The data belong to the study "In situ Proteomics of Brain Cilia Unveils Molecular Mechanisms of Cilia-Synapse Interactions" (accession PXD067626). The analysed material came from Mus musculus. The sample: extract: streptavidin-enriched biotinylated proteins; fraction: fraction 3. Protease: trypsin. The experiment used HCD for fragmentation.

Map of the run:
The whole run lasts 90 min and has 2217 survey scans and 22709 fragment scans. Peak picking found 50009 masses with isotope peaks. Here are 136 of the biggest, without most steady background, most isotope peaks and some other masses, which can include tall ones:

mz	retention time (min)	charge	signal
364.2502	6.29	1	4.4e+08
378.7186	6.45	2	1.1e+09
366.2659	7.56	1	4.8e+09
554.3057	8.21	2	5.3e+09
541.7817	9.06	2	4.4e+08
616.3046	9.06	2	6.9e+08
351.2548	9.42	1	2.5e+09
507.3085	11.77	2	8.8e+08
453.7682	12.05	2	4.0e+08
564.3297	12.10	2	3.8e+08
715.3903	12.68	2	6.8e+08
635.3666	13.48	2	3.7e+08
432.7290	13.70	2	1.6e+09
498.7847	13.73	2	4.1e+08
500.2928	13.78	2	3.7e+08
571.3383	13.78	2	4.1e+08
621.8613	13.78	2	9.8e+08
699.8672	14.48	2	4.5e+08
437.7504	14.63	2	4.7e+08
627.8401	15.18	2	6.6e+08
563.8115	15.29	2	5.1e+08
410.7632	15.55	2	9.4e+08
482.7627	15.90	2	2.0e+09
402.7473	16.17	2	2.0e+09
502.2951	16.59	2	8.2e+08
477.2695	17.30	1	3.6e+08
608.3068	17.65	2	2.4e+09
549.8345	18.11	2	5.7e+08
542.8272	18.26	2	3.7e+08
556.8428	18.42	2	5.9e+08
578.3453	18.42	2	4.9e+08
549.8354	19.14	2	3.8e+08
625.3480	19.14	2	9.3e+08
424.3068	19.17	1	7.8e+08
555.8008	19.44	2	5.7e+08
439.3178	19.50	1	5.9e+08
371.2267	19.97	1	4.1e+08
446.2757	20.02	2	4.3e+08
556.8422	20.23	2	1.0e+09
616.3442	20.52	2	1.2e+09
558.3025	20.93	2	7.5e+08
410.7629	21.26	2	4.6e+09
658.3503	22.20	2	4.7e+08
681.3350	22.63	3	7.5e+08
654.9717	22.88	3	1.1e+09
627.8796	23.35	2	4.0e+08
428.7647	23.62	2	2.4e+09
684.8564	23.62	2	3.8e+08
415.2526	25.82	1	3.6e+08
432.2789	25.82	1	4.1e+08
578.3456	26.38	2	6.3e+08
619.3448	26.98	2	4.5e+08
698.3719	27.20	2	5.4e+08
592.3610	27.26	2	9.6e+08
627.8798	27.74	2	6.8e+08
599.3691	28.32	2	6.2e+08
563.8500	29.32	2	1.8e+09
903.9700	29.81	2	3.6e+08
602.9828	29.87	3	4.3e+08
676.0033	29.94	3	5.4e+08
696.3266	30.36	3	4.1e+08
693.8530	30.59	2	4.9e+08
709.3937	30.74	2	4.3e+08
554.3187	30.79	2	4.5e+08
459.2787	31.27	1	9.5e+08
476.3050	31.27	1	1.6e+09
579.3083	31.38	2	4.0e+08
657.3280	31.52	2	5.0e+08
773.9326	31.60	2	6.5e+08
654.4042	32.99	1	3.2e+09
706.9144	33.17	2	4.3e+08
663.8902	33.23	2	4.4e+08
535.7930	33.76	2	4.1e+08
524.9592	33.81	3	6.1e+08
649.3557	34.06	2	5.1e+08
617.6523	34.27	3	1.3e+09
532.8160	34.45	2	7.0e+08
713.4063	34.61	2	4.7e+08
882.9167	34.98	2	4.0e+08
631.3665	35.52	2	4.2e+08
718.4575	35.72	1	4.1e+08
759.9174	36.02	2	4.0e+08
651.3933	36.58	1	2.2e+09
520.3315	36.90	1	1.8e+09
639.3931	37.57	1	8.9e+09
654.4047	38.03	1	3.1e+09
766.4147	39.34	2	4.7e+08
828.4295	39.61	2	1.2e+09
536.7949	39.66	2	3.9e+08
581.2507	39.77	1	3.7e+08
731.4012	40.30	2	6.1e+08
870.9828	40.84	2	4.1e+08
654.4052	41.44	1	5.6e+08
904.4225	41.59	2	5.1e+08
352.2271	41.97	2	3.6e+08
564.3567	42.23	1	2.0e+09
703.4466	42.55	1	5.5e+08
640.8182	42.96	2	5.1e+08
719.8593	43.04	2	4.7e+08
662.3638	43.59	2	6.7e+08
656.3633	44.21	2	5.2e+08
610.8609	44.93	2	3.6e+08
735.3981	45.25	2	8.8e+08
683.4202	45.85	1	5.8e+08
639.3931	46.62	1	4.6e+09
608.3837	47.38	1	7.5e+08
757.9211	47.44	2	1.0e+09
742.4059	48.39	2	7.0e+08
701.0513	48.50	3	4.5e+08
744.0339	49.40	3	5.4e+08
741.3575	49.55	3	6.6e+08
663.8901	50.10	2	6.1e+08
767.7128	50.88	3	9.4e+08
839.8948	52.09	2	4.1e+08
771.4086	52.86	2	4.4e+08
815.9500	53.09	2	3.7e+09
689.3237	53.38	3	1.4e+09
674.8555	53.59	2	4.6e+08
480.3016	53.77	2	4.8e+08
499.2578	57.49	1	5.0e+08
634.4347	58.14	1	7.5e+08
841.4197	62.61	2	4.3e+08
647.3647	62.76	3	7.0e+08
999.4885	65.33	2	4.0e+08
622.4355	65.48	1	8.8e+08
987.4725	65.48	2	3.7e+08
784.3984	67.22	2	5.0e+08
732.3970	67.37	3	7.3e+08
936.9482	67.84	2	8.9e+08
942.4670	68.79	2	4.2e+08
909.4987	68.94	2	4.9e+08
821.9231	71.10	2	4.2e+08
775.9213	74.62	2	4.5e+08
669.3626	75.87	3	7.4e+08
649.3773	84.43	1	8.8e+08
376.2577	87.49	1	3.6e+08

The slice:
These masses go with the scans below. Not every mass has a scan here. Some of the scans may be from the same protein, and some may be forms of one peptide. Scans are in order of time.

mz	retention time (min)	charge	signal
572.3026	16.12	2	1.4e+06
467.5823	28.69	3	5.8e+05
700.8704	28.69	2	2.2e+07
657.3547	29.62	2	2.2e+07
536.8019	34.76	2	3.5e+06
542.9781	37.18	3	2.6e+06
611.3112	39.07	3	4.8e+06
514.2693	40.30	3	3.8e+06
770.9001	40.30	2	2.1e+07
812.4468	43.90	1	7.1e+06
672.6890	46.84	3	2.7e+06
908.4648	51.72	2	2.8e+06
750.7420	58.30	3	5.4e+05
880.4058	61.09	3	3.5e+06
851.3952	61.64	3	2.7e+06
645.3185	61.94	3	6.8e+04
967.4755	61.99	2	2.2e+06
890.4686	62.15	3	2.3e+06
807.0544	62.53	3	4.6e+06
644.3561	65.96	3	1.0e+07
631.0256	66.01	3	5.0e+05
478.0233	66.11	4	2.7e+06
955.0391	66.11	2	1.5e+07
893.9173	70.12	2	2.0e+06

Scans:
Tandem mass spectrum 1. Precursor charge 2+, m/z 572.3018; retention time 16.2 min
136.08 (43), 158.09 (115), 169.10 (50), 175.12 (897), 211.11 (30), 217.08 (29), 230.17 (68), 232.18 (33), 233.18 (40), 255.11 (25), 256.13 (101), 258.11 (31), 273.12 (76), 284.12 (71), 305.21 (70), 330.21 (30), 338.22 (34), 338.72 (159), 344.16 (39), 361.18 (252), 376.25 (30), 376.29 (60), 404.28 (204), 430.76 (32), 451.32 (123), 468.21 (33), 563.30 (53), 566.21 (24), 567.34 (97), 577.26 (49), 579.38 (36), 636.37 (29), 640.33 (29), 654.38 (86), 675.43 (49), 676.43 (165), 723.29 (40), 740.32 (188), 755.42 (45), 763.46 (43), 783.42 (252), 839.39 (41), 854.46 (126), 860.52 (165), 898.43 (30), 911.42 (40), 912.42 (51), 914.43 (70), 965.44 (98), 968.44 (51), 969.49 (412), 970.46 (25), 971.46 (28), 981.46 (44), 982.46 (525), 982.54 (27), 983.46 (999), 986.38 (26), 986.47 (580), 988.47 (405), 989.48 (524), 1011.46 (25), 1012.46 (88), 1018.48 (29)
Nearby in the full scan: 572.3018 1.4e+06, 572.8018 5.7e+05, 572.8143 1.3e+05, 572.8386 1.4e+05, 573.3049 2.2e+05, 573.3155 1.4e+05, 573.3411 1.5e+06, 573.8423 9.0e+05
Candidate sequences:
1. [TMTpro]-VYSEADR (confidence 99%)
Assigned peaks:
m/z 175.12: y1
m/z 969.49: b6
m/z 361.18: y3
m/z 783.42: b4
m/z 404.28: b1
m/z 740.32: y6
m/z 854.46: b5
m/z 158.09: y1-NH3
m/z 567.34: b2
m/z 654.38: b3
m/z 273.12: y2-NH3
m/z 305.21: intact tag
m/z 376.29: a1
m/z 563.30: precursor-H2O 2+
m/z 577.26: y5
m/z 755.42: a4
m/z 136.08: imm(Y)
m/z 723.29: y6-NH3
m/z 344.16: y3-NH3
m/z 636.37: b3-H2O

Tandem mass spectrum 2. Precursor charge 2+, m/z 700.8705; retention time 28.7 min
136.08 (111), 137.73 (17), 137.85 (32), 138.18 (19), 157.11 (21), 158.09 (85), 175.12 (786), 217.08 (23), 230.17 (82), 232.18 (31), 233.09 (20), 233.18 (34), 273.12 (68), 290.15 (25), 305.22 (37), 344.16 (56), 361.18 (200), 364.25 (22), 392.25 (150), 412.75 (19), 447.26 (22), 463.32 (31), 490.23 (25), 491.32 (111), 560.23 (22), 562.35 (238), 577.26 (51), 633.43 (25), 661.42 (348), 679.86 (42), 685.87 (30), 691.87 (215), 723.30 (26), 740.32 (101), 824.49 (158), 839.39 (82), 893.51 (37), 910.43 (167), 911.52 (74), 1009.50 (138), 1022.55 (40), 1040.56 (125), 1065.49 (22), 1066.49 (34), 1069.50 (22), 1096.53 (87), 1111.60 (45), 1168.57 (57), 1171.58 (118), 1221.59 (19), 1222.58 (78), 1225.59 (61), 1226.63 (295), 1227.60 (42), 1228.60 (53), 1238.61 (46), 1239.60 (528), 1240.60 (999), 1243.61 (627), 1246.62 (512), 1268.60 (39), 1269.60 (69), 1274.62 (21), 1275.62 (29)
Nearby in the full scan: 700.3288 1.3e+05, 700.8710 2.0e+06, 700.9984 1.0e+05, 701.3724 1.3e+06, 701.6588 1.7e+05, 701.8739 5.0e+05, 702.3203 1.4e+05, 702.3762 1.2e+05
Compared with scan 1, this peptide measures about 257.14 Da heavier. Recurring here: that scan's y1, y3, y5 and y6. Moved by the same mass: that scan's b1 to 661.42 (b4 here), b2 to 824.49 (b5 here), b3 to 911.52 (b6 here), b4 to 1040.56 (b7 here), b5 to 1111.60 (b8 here).
Candidate sequences:
1. [TMTpro]-SVAVYSEADR (confidence 99%)
Assigned peaks:
m/z 175.12: y1
m/z 661.42: b4
m/z 1226.63: b9
m/z 562.35: b3
m/z 691.87: precursor-H2O 2+
m/z 361.18: y3
m/z 910.43: y8
m/z 824.49: b5
m/z 392.25: b1
m/z 1009.50: y9
m/z 1040.56: b7
m/z 491.32: b2
m/z 136.08: imm(Y)
m/z 740.32: y6
m/z 158.09: y1-NH3
m/z 839.39: y7
m/z 911.52: b6
m/z 273.12: y2-NH3
m/z 344.16: y3-NH3
m/z 577.26: y5
m/z 1111.60: b8
m/z 1022.55: b7-H2O
m/z 305.22: intact tag
m/z 893.51: b6-H2O
m/z 463.32: a2
m/z 723.30: y6-NH3
m/z 633.43: a4
m/z 290.15: y2
m/z 490.23: y4
m/z 217.08: internal-SE
m/z 560.23: y5-NH3
m/z 364.25: a1
m/z 157.11: y1-H2O

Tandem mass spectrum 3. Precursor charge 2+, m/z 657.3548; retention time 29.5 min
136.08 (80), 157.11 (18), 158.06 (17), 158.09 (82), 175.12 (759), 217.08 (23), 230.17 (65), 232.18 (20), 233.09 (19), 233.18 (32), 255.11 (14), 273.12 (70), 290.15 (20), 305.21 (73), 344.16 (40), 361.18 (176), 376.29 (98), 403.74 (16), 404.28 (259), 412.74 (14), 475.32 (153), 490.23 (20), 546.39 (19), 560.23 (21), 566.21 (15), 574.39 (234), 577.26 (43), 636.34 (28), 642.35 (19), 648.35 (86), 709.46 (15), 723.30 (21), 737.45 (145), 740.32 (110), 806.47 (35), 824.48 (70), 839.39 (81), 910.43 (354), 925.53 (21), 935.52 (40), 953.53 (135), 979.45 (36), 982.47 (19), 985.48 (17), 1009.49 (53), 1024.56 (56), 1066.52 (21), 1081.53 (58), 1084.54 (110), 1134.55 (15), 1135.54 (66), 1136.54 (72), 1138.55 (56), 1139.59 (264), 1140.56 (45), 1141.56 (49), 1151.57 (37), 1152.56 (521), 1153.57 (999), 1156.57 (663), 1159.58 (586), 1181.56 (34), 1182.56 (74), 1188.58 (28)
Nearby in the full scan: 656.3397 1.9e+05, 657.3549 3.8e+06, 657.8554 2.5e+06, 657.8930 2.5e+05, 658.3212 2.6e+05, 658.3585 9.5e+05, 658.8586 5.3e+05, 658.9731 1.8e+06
Relative to scan 2, the neutral mass is about 87.03 Da lighter. Recurring here: scan 2's y1, y2, y3, y4, y5, y6, y7 and y8. Shifted by that mass: scan 2's b2 to 404.28 (b1 here), b3 to 475.32 (b2 here), b4 to 574.39 (b3 here), b5 to 737.45 (b4 here), b6 to 824.48 (b5 here).
Candidate sequences:
1. [TMTpro]-VAVYSEADR (confidence 99%)
Assigned peaks:
m/z 175.12: y1
m/z 910.43: y8
m/z 1139.59: b8
m/z 404.28: b1
m/z 574.39: b3
m/z 361.18: y3
m/z 475.32: b2
m/z 737.45: b4
m/z 953.53: b6
m/z 740.32: y6
m/z 376.29: a1
m/z 648.35: precursor-H2O 2+
m/z 158.09: y1-NH3
m/z 839.39: y7
m/z 136.08: imm(Y)
m/z 305.21: intact tag
m/z 824.48: b5
m/z 273.12: y2-NH3
m/z 1024.56: b7
m/z 577.26: y5
m/z 935.52: b6-H2O
m/z 344.16: y3-NH3
m/z 806.47: b5-H2O
m/z 217.08: internal-SE
m/z 925.53: a6
m/z 723.30: y6-NH3
m/z 560.23: y5-NH3
m/z 490.23: y4
m/z 290.15: y2
m/z 546.39: a3
m/z 157.11: y1-H2O
m/z 709.46: a4

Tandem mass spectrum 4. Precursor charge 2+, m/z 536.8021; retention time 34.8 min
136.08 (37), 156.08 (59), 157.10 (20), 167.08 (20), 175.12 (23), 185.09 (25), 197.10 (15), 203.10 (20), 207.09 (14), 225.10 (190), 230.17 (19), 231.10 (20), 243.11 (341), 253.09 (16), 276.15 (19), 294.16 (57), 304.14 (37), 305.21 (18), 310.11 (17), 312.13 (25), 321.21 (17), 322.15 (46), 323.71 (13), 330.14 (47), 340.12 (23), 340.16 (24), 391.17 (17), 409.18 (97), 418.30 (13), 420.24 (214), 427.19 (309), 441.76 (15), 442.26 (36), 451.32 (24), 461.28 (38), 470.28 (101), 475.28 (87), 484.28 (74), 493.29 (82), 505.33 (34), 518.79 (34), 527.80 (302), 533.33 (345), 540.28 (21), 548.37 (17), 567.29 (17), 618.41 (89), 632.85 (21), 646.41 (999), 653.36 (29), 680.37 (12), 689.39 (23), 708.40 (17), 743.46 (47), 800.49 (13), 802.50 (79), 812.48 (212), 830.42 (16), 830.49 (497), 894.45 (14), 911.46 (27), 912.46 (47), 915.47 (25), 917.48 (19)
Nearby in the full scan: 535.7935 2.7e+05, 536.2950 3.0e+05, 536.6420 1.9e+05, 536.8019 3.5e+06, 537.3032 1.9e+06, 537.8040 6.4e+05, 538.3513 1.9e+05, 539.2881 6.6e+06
Candidate sequences:
1. [TMTpro]-DLLPSHS (confidence 99%)
Assigned peaks:
m/z 646.41: b3
m/z 830.49: b5
m/z 533.33: b2
m/z 243.11: y2
m/z 427.19: y4
m/z 527.80: precursor-H2O 2+
m/z 420.24: b1
m/z 812.48: b5-H2O
m/z 225.10: y2-H2O
m/z 409.18: y4-H2O
m/z 618.41: a3
m/z 475.28: b6-H2O 2+
m/z 802.50: a5
m/z 484.28: b6 2+
m/z 330.14: y3
m/z 743.46: b4
m/z 322.15: internal-PSH
m/z 304.14: internal-PSH-H2O
m/z 505.33: a2
m/z 653.36: y6
m/z 312.13: y3-H2O
m/z 185.09: internal-PS
m/z 540.28: y5
m/z 167.08: internal-PS-H2O
m/z 157.10: internal-PS-CO
m/z 305.21: intact tag

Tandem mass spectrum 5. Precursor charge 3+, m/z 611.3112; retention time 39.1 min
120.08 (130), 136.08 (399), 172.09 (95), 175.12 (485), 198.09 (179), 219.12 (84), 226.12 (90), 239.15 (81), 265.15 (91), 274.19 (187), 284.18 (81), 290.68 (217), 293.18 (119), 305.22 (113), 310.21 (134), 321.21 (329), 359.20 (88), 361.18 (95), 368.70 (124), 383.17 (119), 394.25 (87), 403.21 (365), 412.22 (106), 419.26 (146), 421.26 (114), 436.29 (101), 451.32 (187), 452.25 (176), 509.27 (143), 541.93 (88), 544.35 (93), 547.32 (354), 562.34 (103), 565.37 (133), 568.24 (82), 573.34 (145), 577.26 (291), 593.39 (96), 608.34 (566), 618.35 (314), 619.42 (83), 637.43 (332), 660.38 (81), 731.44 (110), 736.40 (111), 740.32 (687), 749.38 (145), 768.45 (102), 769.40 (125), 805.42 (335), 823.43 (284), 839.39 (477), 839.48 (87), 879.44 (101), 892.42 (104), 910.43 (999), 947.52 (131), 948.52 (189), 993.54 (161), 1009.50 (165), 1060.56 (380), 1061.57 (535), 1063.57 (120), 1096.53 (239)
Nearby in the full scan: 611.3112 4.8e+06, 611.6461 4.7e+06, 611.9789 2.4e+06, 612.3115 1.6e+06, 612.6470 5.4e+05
Compared with scan 2, this peptide measures about 431.19 Da heavier. Recurring here: scan 2's y1, y3, y5, y6, y7, y8 and y9. Moved by the same mass: scan 2's b1 to 823.43 (b5 here), b3 to 993.54 (b7 here).
Candidate sequences:
1. [TMTpro]-M[Oxidation]GVQSVAVYSEADR (confidence 99%)
Assigned peaks:
m/z 910.43: y8
m/z 740.32: y6
m/z 608.34: b3
m/z 175.12: y1
m/z 839.39: y7
m/z 136.08: imm(Y)
m/z 805.42: b5-H2O
m/z 577.26: y5
m/z 823.43: b5
m/z 1096.53: y10
m/z 452.25: b1
m/z 1009.50: y9
m/z 993.54: b7
m/z 509.27: b2
m/z 305.22: intact tag
m/z 736.40: b4
m/z 892.42: y8-H2O
m/z 172.09: y3-H2O 2+
m/z 361.18: y3
m/z 544.35: b3-CH4SO

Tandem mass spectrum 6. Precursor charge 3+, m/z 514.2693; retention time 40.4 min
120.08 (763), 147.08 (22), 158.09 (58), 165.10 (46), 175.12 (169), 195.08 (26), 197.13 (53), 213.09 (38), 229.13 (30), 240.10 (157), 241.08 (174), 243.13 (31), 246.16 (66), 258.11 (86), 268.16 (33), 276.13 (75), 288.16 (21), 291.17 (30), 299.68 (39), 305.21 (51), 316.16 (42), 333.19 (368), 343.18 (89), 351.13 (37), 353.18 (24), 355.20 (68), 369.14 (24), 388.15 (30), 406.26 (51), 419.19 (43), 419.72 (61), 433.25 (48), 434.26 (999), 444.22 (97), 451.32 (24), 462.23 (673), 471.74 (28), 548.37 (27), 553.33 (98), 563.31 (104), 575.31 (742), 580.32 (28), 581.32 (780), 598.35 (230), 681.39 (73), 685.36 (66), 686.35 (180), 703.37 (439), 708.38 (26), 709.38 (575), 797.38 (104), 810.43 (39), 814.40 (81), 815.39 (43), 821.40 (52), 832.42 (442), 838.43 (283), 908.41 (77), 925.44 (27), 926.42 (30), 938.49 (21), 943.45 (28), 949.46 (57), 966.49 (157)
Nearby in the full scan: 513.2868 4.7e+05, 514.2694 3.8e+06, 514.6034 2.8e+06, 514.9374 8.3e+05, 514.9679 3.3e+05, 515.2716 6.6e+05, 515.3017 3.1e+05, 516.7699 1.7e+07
Candidate sequences:
1. [TMTpro]-EFQEQLESAR (confidence 99%)
Assigned peaks:
m/z 434.26: b1
m/z 581.32: b2
m/z 120.08: imm(F)
m/z 575.31: y5
m/z 462.23: y4
m/z 709.38: b3
m/z 832.42: y7
m/z 703.37: y6
m/z 333.19: y3
m/z 838.43: b4
m/z 686.35: y6-NH3
m/z 175.12: y1
m/z 966.49: b5
m/z 240.10: internal-QE-H2O
m/z 563.31: b2-H2O
m/z 553.33: a2
m/z 444.22: y4-H2O
m/z 343.18: y6-H2O 2+
m/z 258.11: internal-QE
m/z 814.40: y7-H2O
m/z 276.13: internal-FQ
m/z 681.39: a3
m/z 246.16: y2
m/z 685.36: y6-H2O
m/z 158.09: y1-NH3
m/z 949.46: b5-NH3
m/z 821.40: b4-NH3
m/z 406.26: a1
m/z 305.21: intact tag
m/z 815.39: y7-NH3
m/z 316.16: y3-NH3
m/z 810.43: a4
m/z 243.13: internal-LE
m/z 229.13: y2-NH3
m/z 943.45: y8-NH3
m/z 471.74: y8-H2O 2+
m/z 288.16: y5 2+
m/z 938.49: a5

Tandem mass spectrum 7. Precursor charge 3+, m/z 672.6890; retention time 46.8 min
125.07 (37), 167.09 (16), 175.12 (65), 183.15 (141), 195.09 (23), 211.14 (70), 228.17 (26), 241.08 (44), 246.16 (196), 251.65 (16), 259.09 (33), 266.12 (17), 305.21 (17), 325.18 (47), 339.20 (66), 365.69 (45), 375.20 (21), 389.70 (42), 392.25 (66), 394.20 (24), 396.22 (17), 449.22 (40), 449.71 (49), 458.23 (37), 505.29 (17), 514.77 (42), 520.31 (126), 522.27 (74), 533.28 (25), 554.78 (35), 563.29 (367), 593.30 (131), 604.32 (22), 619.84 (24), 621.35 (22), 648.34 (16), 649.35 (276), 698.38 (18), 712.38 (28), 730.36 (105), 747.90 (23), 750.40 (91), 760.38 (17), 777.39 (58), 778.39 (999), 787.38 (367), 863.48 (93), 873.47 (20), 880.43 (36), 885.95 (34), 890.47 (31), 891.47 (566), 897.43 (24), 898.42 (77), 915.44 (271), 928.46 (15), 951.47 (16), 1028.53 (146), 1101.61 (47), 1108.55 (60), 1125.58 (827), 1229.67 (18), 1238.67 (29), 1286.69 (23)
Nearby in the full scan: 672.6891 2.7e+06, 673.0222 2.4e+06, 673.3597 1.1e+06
Candidate sequences:
1. [TMTpro]-SQEEIPLQGHAFEAR (confidence 99%)
Assigned peaks:
m/z 778.39: b4
m/z 1125.58: y10
m/z 891.47: b5
m/z 563.29: y10 2+
m/z 787.38: y7
m/z 649.35: b3
m/z 915.44: y8
m/z 246.16: y2
m/z 1028.53: y9
m/z 183.15: internal-IP-CO
m/z 593.30: y5
m/z 520.31: b2
m/z 730.36: y6
m/z 863.48: a5
m/z 750.40: a4
m/z 898.42: y8-NH3
m/z 522.27: y4
m/z 211.14: internal-IP
m/z 392.25: b1
m/z 339.20: internal-PLQ
m/z 175.12: y1
m/z 1108.55: y10-NH3
m/z 449.71: y8-NH3 2+
m/z 1101.61: b7
m/z 365.69: y6 2+
m/z 241.08: internal-EE-H2O
m/z 514.77: y9 2+
m/z 449.22: y8-H2O 2+
m/z 458.23: y8 2+
m/z 554.78: y10-NH3 2+
m/z 885.95: b13 2+
m/z 259.09: internal-EE
m/z 1238.67: y11
m/z 712.38: b10 2+
m/z 533.28: internal-PLQGH
m/z 619.84: y11 2+
m/z 394.20: y7 2+
m/z 897.43: y8-H2O
m/z 1286.69: b9
m/z 747.90: b11 2+
m/z 195.09: internal-GH
m/z 604.32: internal-PLQGHA
m/z 621.35: a3
m/z 375.20: y3
m/z 873.47: b5-H2O
m/z 1229.67: b8
m/z 305.21: intact tag
m/z 760.38: b4-H2O
m/z 266.12: internal-GHA
m/z 396.22: internal-PLQG
m/z 167.09: internal-GH-CO

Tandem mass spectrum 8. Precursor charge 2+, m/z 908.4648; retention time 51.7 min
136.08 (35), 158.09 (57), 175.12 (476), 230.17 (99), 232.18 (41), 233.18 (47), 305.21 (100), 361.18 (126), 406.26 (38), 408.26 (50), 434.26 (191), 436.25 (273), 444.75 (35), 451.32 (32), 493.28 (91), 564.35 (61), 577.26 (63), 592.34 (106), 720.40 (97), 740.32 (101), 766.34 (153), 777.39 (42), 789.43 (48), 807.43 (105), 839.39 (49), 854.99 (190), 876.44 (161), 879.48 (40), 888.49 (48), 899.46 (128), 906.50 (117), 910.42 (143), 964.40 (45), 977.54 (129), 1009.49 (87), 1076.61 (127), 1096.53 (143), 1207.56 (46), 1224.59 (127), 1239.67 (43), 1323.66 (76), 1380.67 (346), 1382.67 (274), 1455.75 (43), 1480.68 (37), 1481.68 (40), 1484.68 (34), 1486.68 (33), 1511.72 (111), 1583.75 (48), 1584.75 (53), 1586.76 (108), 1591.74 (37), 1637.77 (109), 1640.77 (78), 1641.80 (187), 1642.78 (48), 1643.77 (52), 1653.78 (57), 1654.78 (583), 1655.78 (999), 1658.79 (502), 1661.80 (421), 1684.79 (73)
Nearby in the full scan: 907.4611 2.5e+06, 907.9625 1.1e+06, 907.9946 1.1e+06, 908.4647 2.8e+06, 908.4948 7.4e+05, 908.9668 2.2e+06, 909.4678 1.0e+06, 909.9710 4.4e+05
Compared with scan 5, the neutral mass is about 16.00 Da lighter. Recurring here: scan 5's y1, y3, y5, y6, y7, y8, y9 and y10. Shifted by that mass: that scan's b1 to 436.25, b2 to 493.28, b3 to 592.34, b4 to 720.40, b5 to 807.43.
Candidate sequences:
1. [TMTpro]-MGVQSVAVYSEADR (confidence 99%)
Assigned peaks:
m/z 175.12: y1
m/z 1380.67: y13
m/z 436.25: b1
m/z 1641.80: b13
m/z 1096.53: y10
m/z 910.42: y8
m/z 977.54: b7
m/z 899.46: precursor-H2O 2+
m/z 1076.61: b8
m/z 1224.59: y11
m/z 361.18: y3
m/z 906.50: b6
m/z 592.34: b3
m/z 807.43: b5
m/z 740.32: y6
m/z 305.21: intact tag
m/z 720.40: b4
m/z 493.28: b2
m/z 1009.49: y9
m/z 1323.66: y12
m/z 577.26: y5
m/z 564.35: a3
m/z 158.09: y1-NH3
m/z 408.26: a1
m/z 839.39: y7
m/z 888.49: b6-H2O
m/z 789.43: b5-H2O
m/z 1207.56: y11-NH3
m/z 1239.67: b9
m/z 1455.75: b11
m/z 136.08: imm(Y)

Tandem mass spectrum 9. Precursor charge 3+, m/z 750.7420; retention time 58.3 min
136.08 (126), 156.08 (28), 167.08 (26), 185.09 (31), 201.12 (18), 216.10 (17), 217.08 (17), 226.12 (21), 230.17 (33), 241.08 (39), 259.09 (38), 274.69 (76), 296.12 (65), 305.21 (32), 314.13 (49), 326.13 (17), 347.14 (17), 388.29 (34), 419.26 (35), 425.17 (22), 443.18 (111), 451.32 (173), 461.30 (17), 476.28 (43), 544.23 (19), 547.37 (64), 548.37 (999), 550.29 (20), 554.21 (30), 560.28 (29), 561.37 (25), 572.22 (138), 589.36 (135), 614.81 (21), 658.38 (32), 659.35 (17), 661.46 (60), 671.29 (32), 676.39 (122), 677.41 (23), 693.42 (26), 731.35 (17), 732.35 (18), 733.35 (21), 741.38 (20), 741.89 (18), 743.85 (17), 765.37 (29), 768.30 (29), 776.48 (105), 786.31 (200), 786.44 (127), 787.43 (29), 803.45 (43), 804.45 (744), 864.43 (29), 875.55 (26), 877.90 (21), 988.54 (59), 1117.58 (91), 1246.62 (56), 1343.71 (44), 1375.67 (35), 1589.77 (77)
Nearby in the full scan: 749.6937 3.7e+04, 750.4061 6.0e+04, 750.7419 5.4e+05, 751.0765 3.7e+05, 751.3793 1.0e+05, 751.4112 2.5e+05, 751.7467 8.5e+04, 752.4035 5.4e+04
Candidate sequences:
1. [TMTpro]-NGLSQPSEEEVDIPK[TMTpro] (confidence 99%)
Assigned peaks:
m/z 548.37: y2
m/z 804.45: b5
m/z 451.32: y1
m/z 572.22: internal-PSEEE
m/z 589.36: b3
m/z 786.44: b5-H2O
m/z 676.39: b4
m/z 443.18: internal-PSEE
m/z 776.48: y4
m/z 1117.58: b8
m/z 1589.77: b12
m/z 274.69: y2 2+
m/z 296.12: internal-PSE-H2O
m/z 661.46: y3
m/z 988.54: b7
m/z 1246.62: b9
m/z 314.13: internal-PSE
m/z 476.28: b2
m/z 241.08: internal-EE-H2O
m/z 259.09: internal-EE
m/z 1375.67: b10
m/z 419.26: b1
m/z 305.21: intact tag
m/z 671.29: internal-PSEEEV
m/z 658.38: b4-H2O
m/z 185.09: internal-PS
m/z 167.08: internal-PS-H2O
m/z 875.55: y5
m/z 561.37: a3
m/z 226.12: internal-QP
m/z 201.12: internal-LS
m/z 217.08: internal-SE
m/z 216.10: internal-SQ

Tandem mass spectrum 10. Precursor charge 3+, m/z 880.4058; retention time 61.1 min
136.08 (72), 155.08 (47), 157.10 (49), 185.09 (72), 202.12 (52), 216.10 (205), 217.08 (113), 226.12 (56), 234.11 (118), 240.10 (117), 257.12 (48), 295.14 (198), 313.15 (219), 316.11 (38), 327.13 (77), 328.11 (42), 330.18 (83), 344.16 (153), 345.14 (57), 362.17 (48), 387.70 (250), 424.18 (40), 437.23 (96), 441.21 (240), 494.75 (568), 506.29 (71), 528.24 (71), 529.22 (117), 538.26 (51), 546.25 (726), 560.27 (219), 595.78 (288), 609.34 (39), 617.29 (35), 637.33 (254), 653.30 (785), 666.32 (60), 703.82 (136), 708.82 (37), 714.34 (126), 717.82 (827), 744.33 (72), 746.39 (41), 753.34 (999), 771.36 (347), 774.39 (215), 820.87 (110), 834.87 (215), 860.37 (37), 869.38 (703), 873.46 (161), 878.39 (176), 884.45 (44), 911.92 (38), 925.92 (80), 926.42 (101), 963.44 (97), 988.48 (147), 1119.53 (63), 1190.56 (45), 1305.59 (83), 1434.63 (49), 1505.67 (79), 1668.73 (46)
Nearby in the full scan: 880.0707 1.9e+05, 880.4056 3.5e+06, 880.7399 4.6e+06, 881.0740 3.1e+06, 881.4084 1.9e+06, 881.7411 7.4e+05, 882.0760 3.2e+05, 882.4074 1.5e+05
Candidate sequences:
1. [TMTpro]-NSMHVDMADEAYSIGPAPSQQS (confidence 99%)
Assigned peaks:
m/z 753.34: b11 2+
m/z 717.82: b10 2+
m/z 653.30: b9 2+
m/z 546.25: y5
m/z 869.38: b13-H2O 2+
m/z 494.75: b6 2+
m/z 771.36: y8
m/z 595.78: b8 2+
m/z 637.33: b3
m/z 387.70: b4 2+
m/z 441.21: internal-PSQQ
m/z 313.15: internal-PSQ
m/z 560.27: b7 2+
m/z 834.87: b12 2+
m/z 774.39: b4
m/z 216.10: y2-H2O
m/z 295.14: internal-PSQ-H2O
m/z 878.39: b13 2+
m/z 873.46: b5
m/z 344.16: y3-H2O
m/z 988.48: b6
m/z 714.34: y7
m/z 234.11: y2
m/z 529.22: y5-NH3
m/z 217.08: y2-NH3
m/z 926.42: b14-H2O 2+ iso1
m/z 963.44: b15 2+
m/z 437.23: b5 2+
m/z 1305.59: b9
m/z 925.92: b14-H2O 2+
m/z 1505.67: b11
m/z 185.09: internal-PS
m/z 136.08: imm(Y)
m/z 744.33: b11-H2O 2+
m/z 506.29: b2
m/z 528.24: y5-H2O
m/z 1119.53: b7
m/z 345.14: y3-NH3
m/z 226.12: internal-GPA
m/z 1434.63: b10
m/z 157.10: internal-PS-CO
m/z 257.12: internal-QQ
m/z 362.17: y3
m/z 155.08: internal-GP
m/z 1668.73: b12
m/z 1190.56: b8
m/z 884.45: y9
m/z 746.39: a4
m/z 609.34: a3
m/z 316.11: internal-ADE
m/z 708.82: b10-H2O 2+
m/z 617.29: y6

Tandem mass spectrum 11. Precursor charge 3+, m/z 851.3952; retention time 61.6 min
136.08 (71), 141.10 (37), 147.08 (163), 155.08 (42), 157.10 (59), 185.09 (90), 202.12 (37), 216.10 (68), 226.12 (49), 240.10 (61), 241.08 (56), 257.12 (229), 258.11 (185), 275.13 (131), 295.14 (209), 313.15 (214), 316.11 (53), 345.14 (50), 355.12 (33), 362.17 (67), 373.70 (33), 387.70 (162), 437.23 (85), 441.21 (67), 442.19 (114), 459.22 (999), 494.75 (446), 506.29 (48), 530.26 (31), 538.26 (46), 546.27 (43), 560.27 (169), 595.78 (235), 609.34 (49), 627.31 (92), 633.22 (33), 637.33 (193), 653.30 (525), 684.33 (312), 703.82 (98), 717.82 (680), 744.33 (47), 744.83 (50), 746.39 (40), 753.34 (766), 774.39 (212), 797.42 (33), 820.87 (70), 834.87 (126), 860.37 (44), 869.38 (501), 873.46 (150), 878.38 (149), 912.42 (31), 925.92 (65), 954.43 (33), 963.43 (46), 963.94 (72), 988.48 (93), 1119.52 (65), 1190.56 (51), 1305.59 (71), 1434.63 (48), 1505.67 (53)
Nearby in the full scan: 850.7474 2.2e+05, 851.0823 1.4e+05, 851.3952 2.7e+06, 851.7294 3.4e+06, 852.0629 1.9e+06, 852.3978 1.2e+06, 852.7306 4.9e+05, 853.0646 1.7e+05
Compared with scan 10, this peptide measures about 87.03 Da lighter. Recurring here: that scan's b9 2+, b10, b10 2+, b11, b11 2+, b12 2+, b13 2+ and b15 2+. Moved by the same mass: scan 10's y2 to 147.08 (y1 here), y3 to 275.13 (y2 here), y5 to 459.22 (y4 here), y6 to 530.26 (y5 here), y7 to 627.31 (y6 here).
Candidate sequences:
1. [TMTpro]-NSMHVDMADEAYSIGPAPSQQ (confidence 99%)
Assigned peaks:
m/z 459.22: y4
m/z 753.34: b11 2+
m/z 717.82: b10 2+
m/z 653.30: b9 2+
m/z 869.38: b13-H2O 2+
m/z 494.75: b6 2+
m/z 684.33: y7
m/z 595.78: b8 2+
m/z 257.12: y2-H2O
m/z 313.15: internal-PSQ
m/z 774.39: b4
m/z 295.14: internal-PSQ-H2O
m/z 637.33: b3
m/z 258.11: y2-NH3
m/z 560.27: b7 2+
m/z 147.08: y1
m/z 387.70: b4 2+
m/z 873.46: b5
m/z 878.38: b13 2+
m/z 275.13: y2
m/z 834.87: b12 2+
m/z 442.19: y4-NH3
m/z 988.48: b6
m/z 627.31: y6
m/z 185.09: internal-PS
m/z 437.23: b5 2+
m/z 963.94: b15 2+ iso1
m/z 1305.59: b9
m/z 136.08: imm(Y)
m/z 216.10: internal-SQ
m/z 441.21: y4-H2O
m/z 362.17: y3
m/z 925.92: b14-H2O 2+
m/z 1119.52: b7
m/z 157.10: internal-PS-CO
m/z 316.11: internal-ADE
m/z 1505.67: b11
m/z 1190.56: b8
m/z 345.14: y3-NH3
m/z 744.83: b11-NH3 2+
m/z 226.12: internal-GPA
m/z 609.34: a3
m/z 506.29: b2
m/z 1434.63: b10
m/z 744.33: b11-H2O 2+
m/z 963.43: b15 2+
m/z 155.08: internal-GP
m/z 746.39: a4
m/z 797.42: y8
m/z 954.43: b15-H2O 2+
m/z 530.26: y5

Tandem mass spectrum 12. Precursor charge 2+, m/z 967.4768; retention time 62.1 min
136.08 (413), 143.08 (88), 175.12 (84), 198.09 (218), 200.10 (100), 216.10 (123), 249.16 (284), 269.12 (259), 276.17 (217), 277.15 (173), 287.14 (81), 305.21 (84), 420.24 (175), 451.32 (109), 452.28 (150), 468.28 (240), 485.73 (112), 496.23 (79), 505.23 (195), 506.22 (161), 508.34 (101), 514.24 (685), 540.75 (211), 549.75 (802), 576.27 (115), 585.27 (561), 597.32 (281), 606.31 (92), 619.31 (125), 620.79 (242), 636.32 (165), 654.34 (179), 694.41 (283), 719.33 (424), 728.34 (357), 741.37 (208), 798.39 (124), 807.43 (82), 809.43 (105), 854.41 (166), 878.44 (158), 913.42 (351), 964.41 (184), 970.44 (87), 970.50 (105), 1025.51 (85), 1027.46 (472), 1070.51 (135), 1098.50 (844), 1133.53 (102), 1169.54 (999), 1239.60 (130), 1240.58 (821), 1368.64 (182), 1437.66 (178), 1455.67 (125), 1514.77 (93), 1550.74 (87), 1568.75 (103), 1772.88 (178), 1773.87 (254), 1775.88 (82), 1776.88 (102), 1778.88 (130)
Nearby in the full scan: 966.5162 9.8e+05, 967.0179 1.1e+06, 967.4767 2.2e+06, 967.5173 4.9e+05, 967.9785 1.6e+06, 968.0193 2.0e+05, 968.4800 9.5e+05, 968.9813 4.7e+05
Candidate sequences:
1. [TMTpro]-YEGSGDGGAAAQSLYIA (confidence 99%)
Assigned peaks:
m/z 1169.54: b10
m/z 1098.50: b9
m/z 1240.58: b11
m/z 1027.46: b8
m/z 136.08: imm(Y)
m/z 913.42: b6
m/z 597.32: b2
m/z 269.12: internal-AQS-H2O
m/z 468.28: b1
m/z 741.37: b4
m/z 1368.64: b12
m/z 654.34: b3
m/z 1437.66: b13-H2O
m/z 1070.51: a9
m/z 1455.67: b13
m/z 798.39: b5
m/z 1568.75: b14
m/z 200.10: internal-GAA
m/z 970.44: b7
m/z 1550.74: b14-H2O
m/z 305.21: intact tag
m/z 287.14: internal-AQS

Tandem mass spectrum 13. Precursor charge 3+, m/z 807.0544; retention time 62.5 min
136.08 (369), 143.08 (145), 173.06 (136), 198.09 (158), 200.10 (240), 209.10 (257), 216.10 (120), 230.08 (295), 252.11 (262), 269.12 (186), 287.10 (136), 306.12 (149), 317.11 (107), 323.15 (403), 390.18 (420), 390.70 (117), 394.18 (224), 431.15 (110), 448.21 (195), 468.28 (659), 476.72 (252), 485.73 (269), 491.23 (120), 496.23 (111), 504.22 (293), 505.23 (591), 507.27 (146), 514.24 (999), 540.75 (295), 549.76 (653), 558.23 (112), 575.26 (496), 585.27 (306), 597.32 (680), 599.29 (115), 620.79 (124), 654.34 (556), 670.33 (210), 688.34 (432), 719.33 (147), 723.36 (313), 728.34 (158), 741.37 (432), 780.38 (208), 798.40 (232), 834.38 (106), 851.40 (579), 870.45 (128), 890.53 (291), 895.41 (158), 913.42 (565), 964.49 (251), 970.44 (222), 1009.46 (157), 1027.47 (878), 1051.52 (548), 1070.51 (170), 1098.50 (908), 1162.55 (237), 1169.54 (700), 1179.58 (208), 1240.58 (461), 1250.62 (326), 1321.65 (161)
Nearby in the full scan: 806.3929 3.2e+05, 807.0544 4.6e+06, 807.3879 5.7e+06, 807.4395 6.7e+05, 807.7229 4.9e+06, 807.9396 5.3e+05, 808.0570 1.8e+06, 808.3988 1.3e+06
Compared with scan 12, the neutral mass is about 485.20 Da heavier. Shared peaks include scan 12's b4, b5, b6, b7, b8, b9, b10 and b11.
Candidate sequences:
1. [TMTpro]-YEGSGDGGAAAQSLYIANHAY (confidence 99%)
Assigned peaks:
m/z 1098.50: b9
m/z 1027.47: b8
m/z 1169.54: b10
m/z 597.32: b2
m/z 468.28: b1
m/z 851.40: y7
m/z 913.42: b6
m/z 654.34: b3
m/z 1051.52: y9
m/z 575.26: y5
m/z 1240.58: b11
m/z 741.37: b4
m/z 688.34: y6
m/z 390.18: y3
m/z 323.15: internal-ANH
m/z 136.08: imm(Y)
m/z 1250.62: y11
m/z 723.36: b4-H2O
m/z 230.08: internal-GDG
m/z 504.22: y4
m/z 252.11: internal-NH
m/z 209.10: internal-HA
m/z 964.49: y8
m/z 200.10: internal-AQ
m/z 1162.55: y10-NH3
m/z 798.40: b5
m/z 394.18: internal-ANHA
m/z 970.44: b7
m/z 1179.58: y10
m/z 780.38: b5-H2O
m/z 1070.51: a9
m/z 1321.65: y12
m/z 895.41: b6-H2O
m/z 198.09: internal-QS-H2O
m/z 1009.46: b8-H2O
m/z 143.08: internal-AA
m/z 173.06: internal-GD
m/z 287.10: internal-GDGG
m/z 216.10: internal-QS
m/z 558.23: y5-NH3
m/z 317.11: internal-GSGD
m/z 834.38: y7-NH3

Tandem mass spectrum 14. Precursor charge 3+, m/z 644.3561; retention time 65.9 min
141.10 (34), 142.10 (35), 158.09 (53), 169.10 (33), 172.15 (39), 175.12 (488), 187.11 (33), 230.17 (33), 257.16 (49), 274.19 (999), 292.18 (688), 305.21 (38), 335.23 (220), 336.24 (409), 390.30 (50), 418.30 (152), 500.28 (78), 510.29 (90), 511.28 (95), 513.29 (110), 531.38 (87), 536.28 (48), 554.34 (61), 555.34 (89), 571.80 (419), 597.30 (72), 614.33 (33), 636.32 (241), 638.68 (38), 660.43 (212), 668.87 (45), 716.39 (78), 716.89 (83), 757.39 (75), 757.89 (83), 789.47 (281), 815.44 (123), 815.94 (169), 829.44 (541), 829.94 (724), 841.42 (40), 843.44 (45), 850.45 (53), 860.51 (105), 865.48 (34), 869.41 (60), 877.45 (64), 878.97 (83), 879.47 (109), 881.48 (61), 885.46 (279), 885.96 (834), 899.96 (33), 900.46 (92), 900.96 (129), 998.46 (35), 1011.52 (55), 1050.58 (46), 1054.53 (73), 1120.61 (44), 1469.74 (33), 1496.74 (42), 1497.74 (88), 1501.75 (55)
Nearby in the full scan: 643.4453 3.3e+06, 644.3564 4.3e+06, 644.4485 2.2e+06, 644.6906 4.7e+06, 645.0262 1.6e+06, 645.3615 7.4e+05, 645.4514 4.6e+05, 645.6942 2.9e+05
Candidate sequences: not identified

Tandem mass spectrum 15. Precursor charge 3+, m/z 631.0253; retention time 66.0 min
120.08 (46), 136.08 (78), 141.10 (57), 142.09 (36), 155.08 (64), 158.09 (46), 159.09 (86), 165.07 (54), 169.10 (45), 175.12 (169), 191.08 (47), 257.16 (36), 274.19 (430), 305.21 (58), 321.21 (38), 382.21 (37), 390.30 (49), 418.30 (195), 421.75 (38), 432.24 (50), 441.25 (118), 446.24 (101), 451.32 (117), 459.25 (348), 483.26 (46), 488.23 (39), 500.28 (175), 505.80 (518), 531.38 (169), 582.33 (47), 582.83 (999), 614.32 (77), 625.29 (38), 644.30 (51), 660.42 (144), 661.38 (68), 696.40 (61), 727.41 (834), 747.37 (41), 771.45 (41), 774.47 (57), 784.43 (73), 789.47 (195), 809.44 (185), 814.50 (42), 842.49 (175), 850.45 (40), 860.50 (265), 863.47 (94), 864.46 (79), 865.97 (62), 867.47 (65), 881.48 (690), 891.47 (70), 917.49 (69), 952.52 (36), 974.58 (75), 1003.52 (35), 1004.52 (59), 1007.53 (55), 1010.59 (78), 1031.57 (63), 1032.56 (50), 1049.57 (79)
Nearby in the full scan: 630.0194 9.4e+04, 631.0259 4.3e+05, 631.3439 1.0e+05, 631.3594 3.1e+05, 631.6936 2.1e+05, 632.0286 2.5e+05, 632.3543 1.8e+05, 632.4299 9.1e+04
Candidate sequences:
1. [TMTpro]-IIEE[Dehydrated]APAPGINPEVR (confidence 75%)
2. anything else (confidence 25%)
Assigned peaks:
m/z 727.41: y6
m/z 881.48: y8
m/z 274.19: y2
m/z 418.30: b1
m/z 500.28: y4
m/z 842.49: b5
m/z 175.12: y1
m/z 531.38: b2
m/z 660.42: b3
m/z 441.25: y8 2+
m/z 863.47: y8-H2O
m/z 864.46: y8-NH3
m/z 1049.57: y10
m/z 1010.59: b7
m/z 614.32: y5
m/z 784.43: y7
m/z 155.08: internal-PG
m/z 1031.57: y10-H2O
m/z 305.21: intact tag
m/z 141.10: internal-AP-CO
m/z 1032.56: y10-NH3
m/z 432.24: y8-H2O 2+
m/z 390.30: a1
m/z 158.09: y1-NH3
m/z 483.26: y4-NH3
m/z 169.10: internal-AP
m/z 814.50: a5
m/z 771.45: b4
m/z 382.21: internal-PGIN
m/z 257.16: y2-NH3
m/z 952.52: y9

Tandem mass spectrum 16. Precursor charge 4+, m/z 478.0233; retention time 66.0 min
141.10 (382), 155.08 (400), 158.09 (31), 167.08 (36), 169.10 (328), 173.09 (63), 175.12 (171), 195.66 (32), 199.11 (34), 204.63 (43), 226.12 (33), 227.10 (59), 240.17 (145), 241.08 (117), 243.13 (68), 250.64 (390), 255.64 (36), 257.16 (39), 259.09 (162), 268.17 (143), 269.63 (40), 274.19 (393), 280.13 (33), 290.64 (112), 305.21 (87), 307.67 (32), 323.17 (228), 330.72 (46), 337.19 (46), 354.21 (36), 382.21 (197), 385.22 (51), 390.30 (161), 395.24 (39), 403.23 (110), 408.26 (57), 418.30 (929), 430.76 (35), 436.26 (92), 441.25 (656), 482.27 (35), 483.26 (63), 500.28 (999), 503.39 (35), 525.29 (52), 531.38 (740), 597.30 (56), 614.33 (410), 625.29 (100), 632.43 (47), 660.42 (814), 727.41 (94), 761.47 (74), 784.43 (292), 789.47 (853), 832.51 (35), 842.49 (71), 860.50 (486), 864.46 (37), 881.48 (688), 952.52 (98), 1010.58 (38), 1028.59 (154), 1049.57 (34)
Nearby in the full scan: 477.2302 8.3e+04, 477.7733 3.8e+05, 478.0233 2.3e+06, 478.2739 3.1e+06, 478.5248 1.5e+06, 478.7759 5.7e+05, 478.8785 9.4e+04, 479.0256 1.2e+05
Candidate sequences:
1. [TMTpro]-IIEEAPAPGINPEVR (confidence 99%)
Assigned peaks:
m/z 500.28: y4
m/z 418.30: b1
m/z 789.47: b4
m/z 660.42: b3
m/z 531.38: b2
m/z 881.48: y8
m/z 441.25: y8 2+
m/z 860.50: b5
m/z 614.33: y5
m/z 155.08: internal-PG
m/z 274.19: y2
m/z 250.64: y4 2+
m/z 141.10: internal-AP-CO
m/z 169.10: internal-AP
m/z 784.43: y7
m/z 323.17: internal-PAPG
m/z 382.21: internal-PGIN
m/z 175.12: y1
m/z 259.09: internal-EE
m/z 390.30: a1
m/z 1028.59: b7
m/z 268.17: internal-PGI
m/z 241.08: internal-EE-H2O
m/z 403.23: y3
m/z 952.52: y9
m/z 727.41: y6
m/z 436.26: internal-PAPGI
m/z 305.21: intact tag
m/z 761.47: a4
m/z 842.49: b5-H2O
m/z 243.13: internal-IE
m/z 483.26: y4-NH3
m/z 227.10: internal-PE
m/z 597.30: y5-NH3
m/z 525.29: y10 2+
m/z 385.22: y3-H2O
m/z 632.43: a3
m/z 337.19: internal-APAP
m/z 257.16: y2-NH3
m/z 1010.58: b7-H2O
m/z 864.46: y8-NH3
m/z 832.51: a5
m/z 482.27: y4-H2O
m/z 503.39: a2
m/z 1049.57: y10
m/z 199.11: internal-PE-CO
m/z 226.12: internal-APG
m/z 307.67: y5 2+
m/z 158.09: y1-NH3

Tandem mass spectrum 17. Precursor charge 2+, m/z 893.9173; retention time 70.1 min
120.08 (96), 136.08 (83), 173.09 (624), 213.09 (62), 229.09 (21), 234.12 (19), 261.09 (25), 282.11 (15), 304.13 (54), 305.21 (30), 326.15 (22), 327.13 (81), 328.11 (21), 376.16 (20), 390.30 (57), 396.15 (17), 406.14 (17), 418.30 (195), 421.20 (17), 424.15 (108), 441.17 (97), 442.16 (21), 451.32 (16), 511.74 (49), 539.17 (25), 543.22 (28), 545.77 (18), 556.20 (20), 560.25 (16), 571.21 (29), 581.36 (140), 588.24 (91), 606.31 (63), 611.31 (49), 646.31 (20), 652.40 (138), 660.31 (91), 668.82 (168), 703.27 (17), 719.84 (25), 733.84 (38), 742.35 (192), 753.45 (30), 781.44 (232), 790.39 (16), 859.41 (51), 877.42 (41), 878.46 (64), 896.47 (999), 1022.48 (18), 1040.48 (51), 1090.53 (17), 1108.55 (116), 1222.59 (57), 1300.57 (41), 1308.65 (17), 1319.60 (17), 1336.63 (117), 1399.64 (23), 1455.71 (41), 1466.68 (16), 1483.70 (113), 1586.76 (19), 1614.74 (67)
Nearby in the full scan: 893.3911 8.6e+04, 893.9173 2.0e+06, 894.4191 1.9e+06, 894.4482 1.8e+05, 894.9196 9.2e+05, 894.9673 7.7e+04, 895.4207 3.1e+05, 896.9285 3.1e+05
Candidate sequences:
1. [TMTpro]-IYAEDPDNNFMPG (confidence 99%)
Assigned peaks:
m/z 896.47: b5
m/z 173.09: y2
m/z 781.44: b4
m/z 418.30: b1
m/z 581.36: b2
m/z 652.40: b3
m/z 1336.63: b9
m/z 1108.55: b7
m/z 1483.70: b10
m/z 441.17: internal-PDNN
m/z 120.08: imm(F)
m/z 588.24: internal-PDNNF
m/z 136.08: imm(Y)
m/z 327.13: internal-PDN
m/z 1614.74: b11
m/z 878.46: b5-H2O
m/z 213.09: internal-DP
m/z 1222.59: b8
m/z 390.30: a1
m/z 304.13: y3
m/z 1455.71: a10
m/z 305.21: intact tag
m/z 753.45: a4
m/z 328.11: internal-DPD
m/z 442.16: internal-DPDN
m/z 229.09: internal-NN
m/z 376.16: internal-NNF
m/z 1090.53: b7-H2O
m/z 1308.65: a9
m/z 1319.60: b9-NH3
m/z 1466.68: b10-NH3

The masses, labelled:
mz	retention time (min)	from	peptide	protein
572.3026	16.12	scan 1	[TMTpro]-VYSEADR	Mccc1
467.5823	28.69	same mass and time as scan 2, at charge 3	[TMTpro]-SVAVYSEADR	Mccc1
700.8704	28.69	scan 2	[TMTpro]-SVAVYSEADR	Mccc1
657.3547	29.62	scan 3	[TMTpro]-VAVYSEADR	Mccc1
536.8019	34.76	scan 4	[TMTpro]-DLLPSHS	Mccc1
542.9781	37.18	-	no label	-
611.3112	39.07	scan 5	[TMTpro]-M[Oxidation]GVQSVAVYSEADR	Mccc1
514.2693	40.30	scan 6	[TMTpro]-EFQEQLESAR	Mccc1
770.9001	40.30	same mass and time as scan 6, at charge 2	[TMTpro]-EFQEQLESAR	Mccc1
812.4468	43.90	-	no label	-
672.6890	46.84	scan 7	[TMTpro]-SQEEIPLQGHAFEAR	Mccc1
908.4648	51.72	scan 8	[TMTpro]-MGVQSVAVYSEADR	Mccc1
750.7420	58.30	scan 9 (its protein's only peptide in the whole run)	[TMTpro]-NGLSQPSEEEVDIPK[TMTpro]	Ddx21 (rests on one peptide)
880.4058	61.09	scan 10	[TMTpro]-NSMHVDMADEAYSIGPAPSQQS	Mccc1
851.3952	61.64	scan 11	[TMTpro]-NSMHVDMADEAYSIGPAPSQQ	Mccc1
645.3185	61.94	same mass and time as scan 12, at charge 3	[TMTpro]-YEGSGDGGAAAQSLYIA	Aldoc
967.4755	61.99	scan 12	[TMTpro]-YEGSGDGGAAAQSLYIA	Aldoc
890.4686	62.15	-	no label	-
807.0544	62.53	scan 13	[TMTpro]-YEGSGDGGAAAQSLYIANHAY	Aldoc
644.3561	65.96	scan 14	no label	-
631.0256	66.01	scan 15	[TMTpro]-IIEE[Dehydrated]APAPGINPEVR (uncertain)	Mccc1, if the peptide is right
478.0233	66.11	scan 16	[TMTpro]-IIEEAPAPGINPEVR	Mccc1
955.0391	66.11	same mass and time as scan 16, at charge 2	[TMTpro]-IIEEAPAPGINPEVR	Mccc1
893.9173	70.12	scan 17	[TMTpro]-IYAEDPDNNFMPG	Mccc1

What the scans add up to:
- Scans 1, 2, 3, 4, 5, 6, 7, 8, 10, 11, 16 and 17: 11 peptides of Methylcrotonoyl-CoA carboxylase subunit alpha, mitochondrial (Mccc1, Q99MR8). These scans cover residues 67-102, 219-228, 281-295, 367-394 and 491-497 of its 717 residues. Scan 15 may belong here too.
- Scans 12 and 13: 2 peptides of Fructose-bisphosphate aldolase C (Aldoc, P05063). These scans cover residues 343-363 of its 363 residues.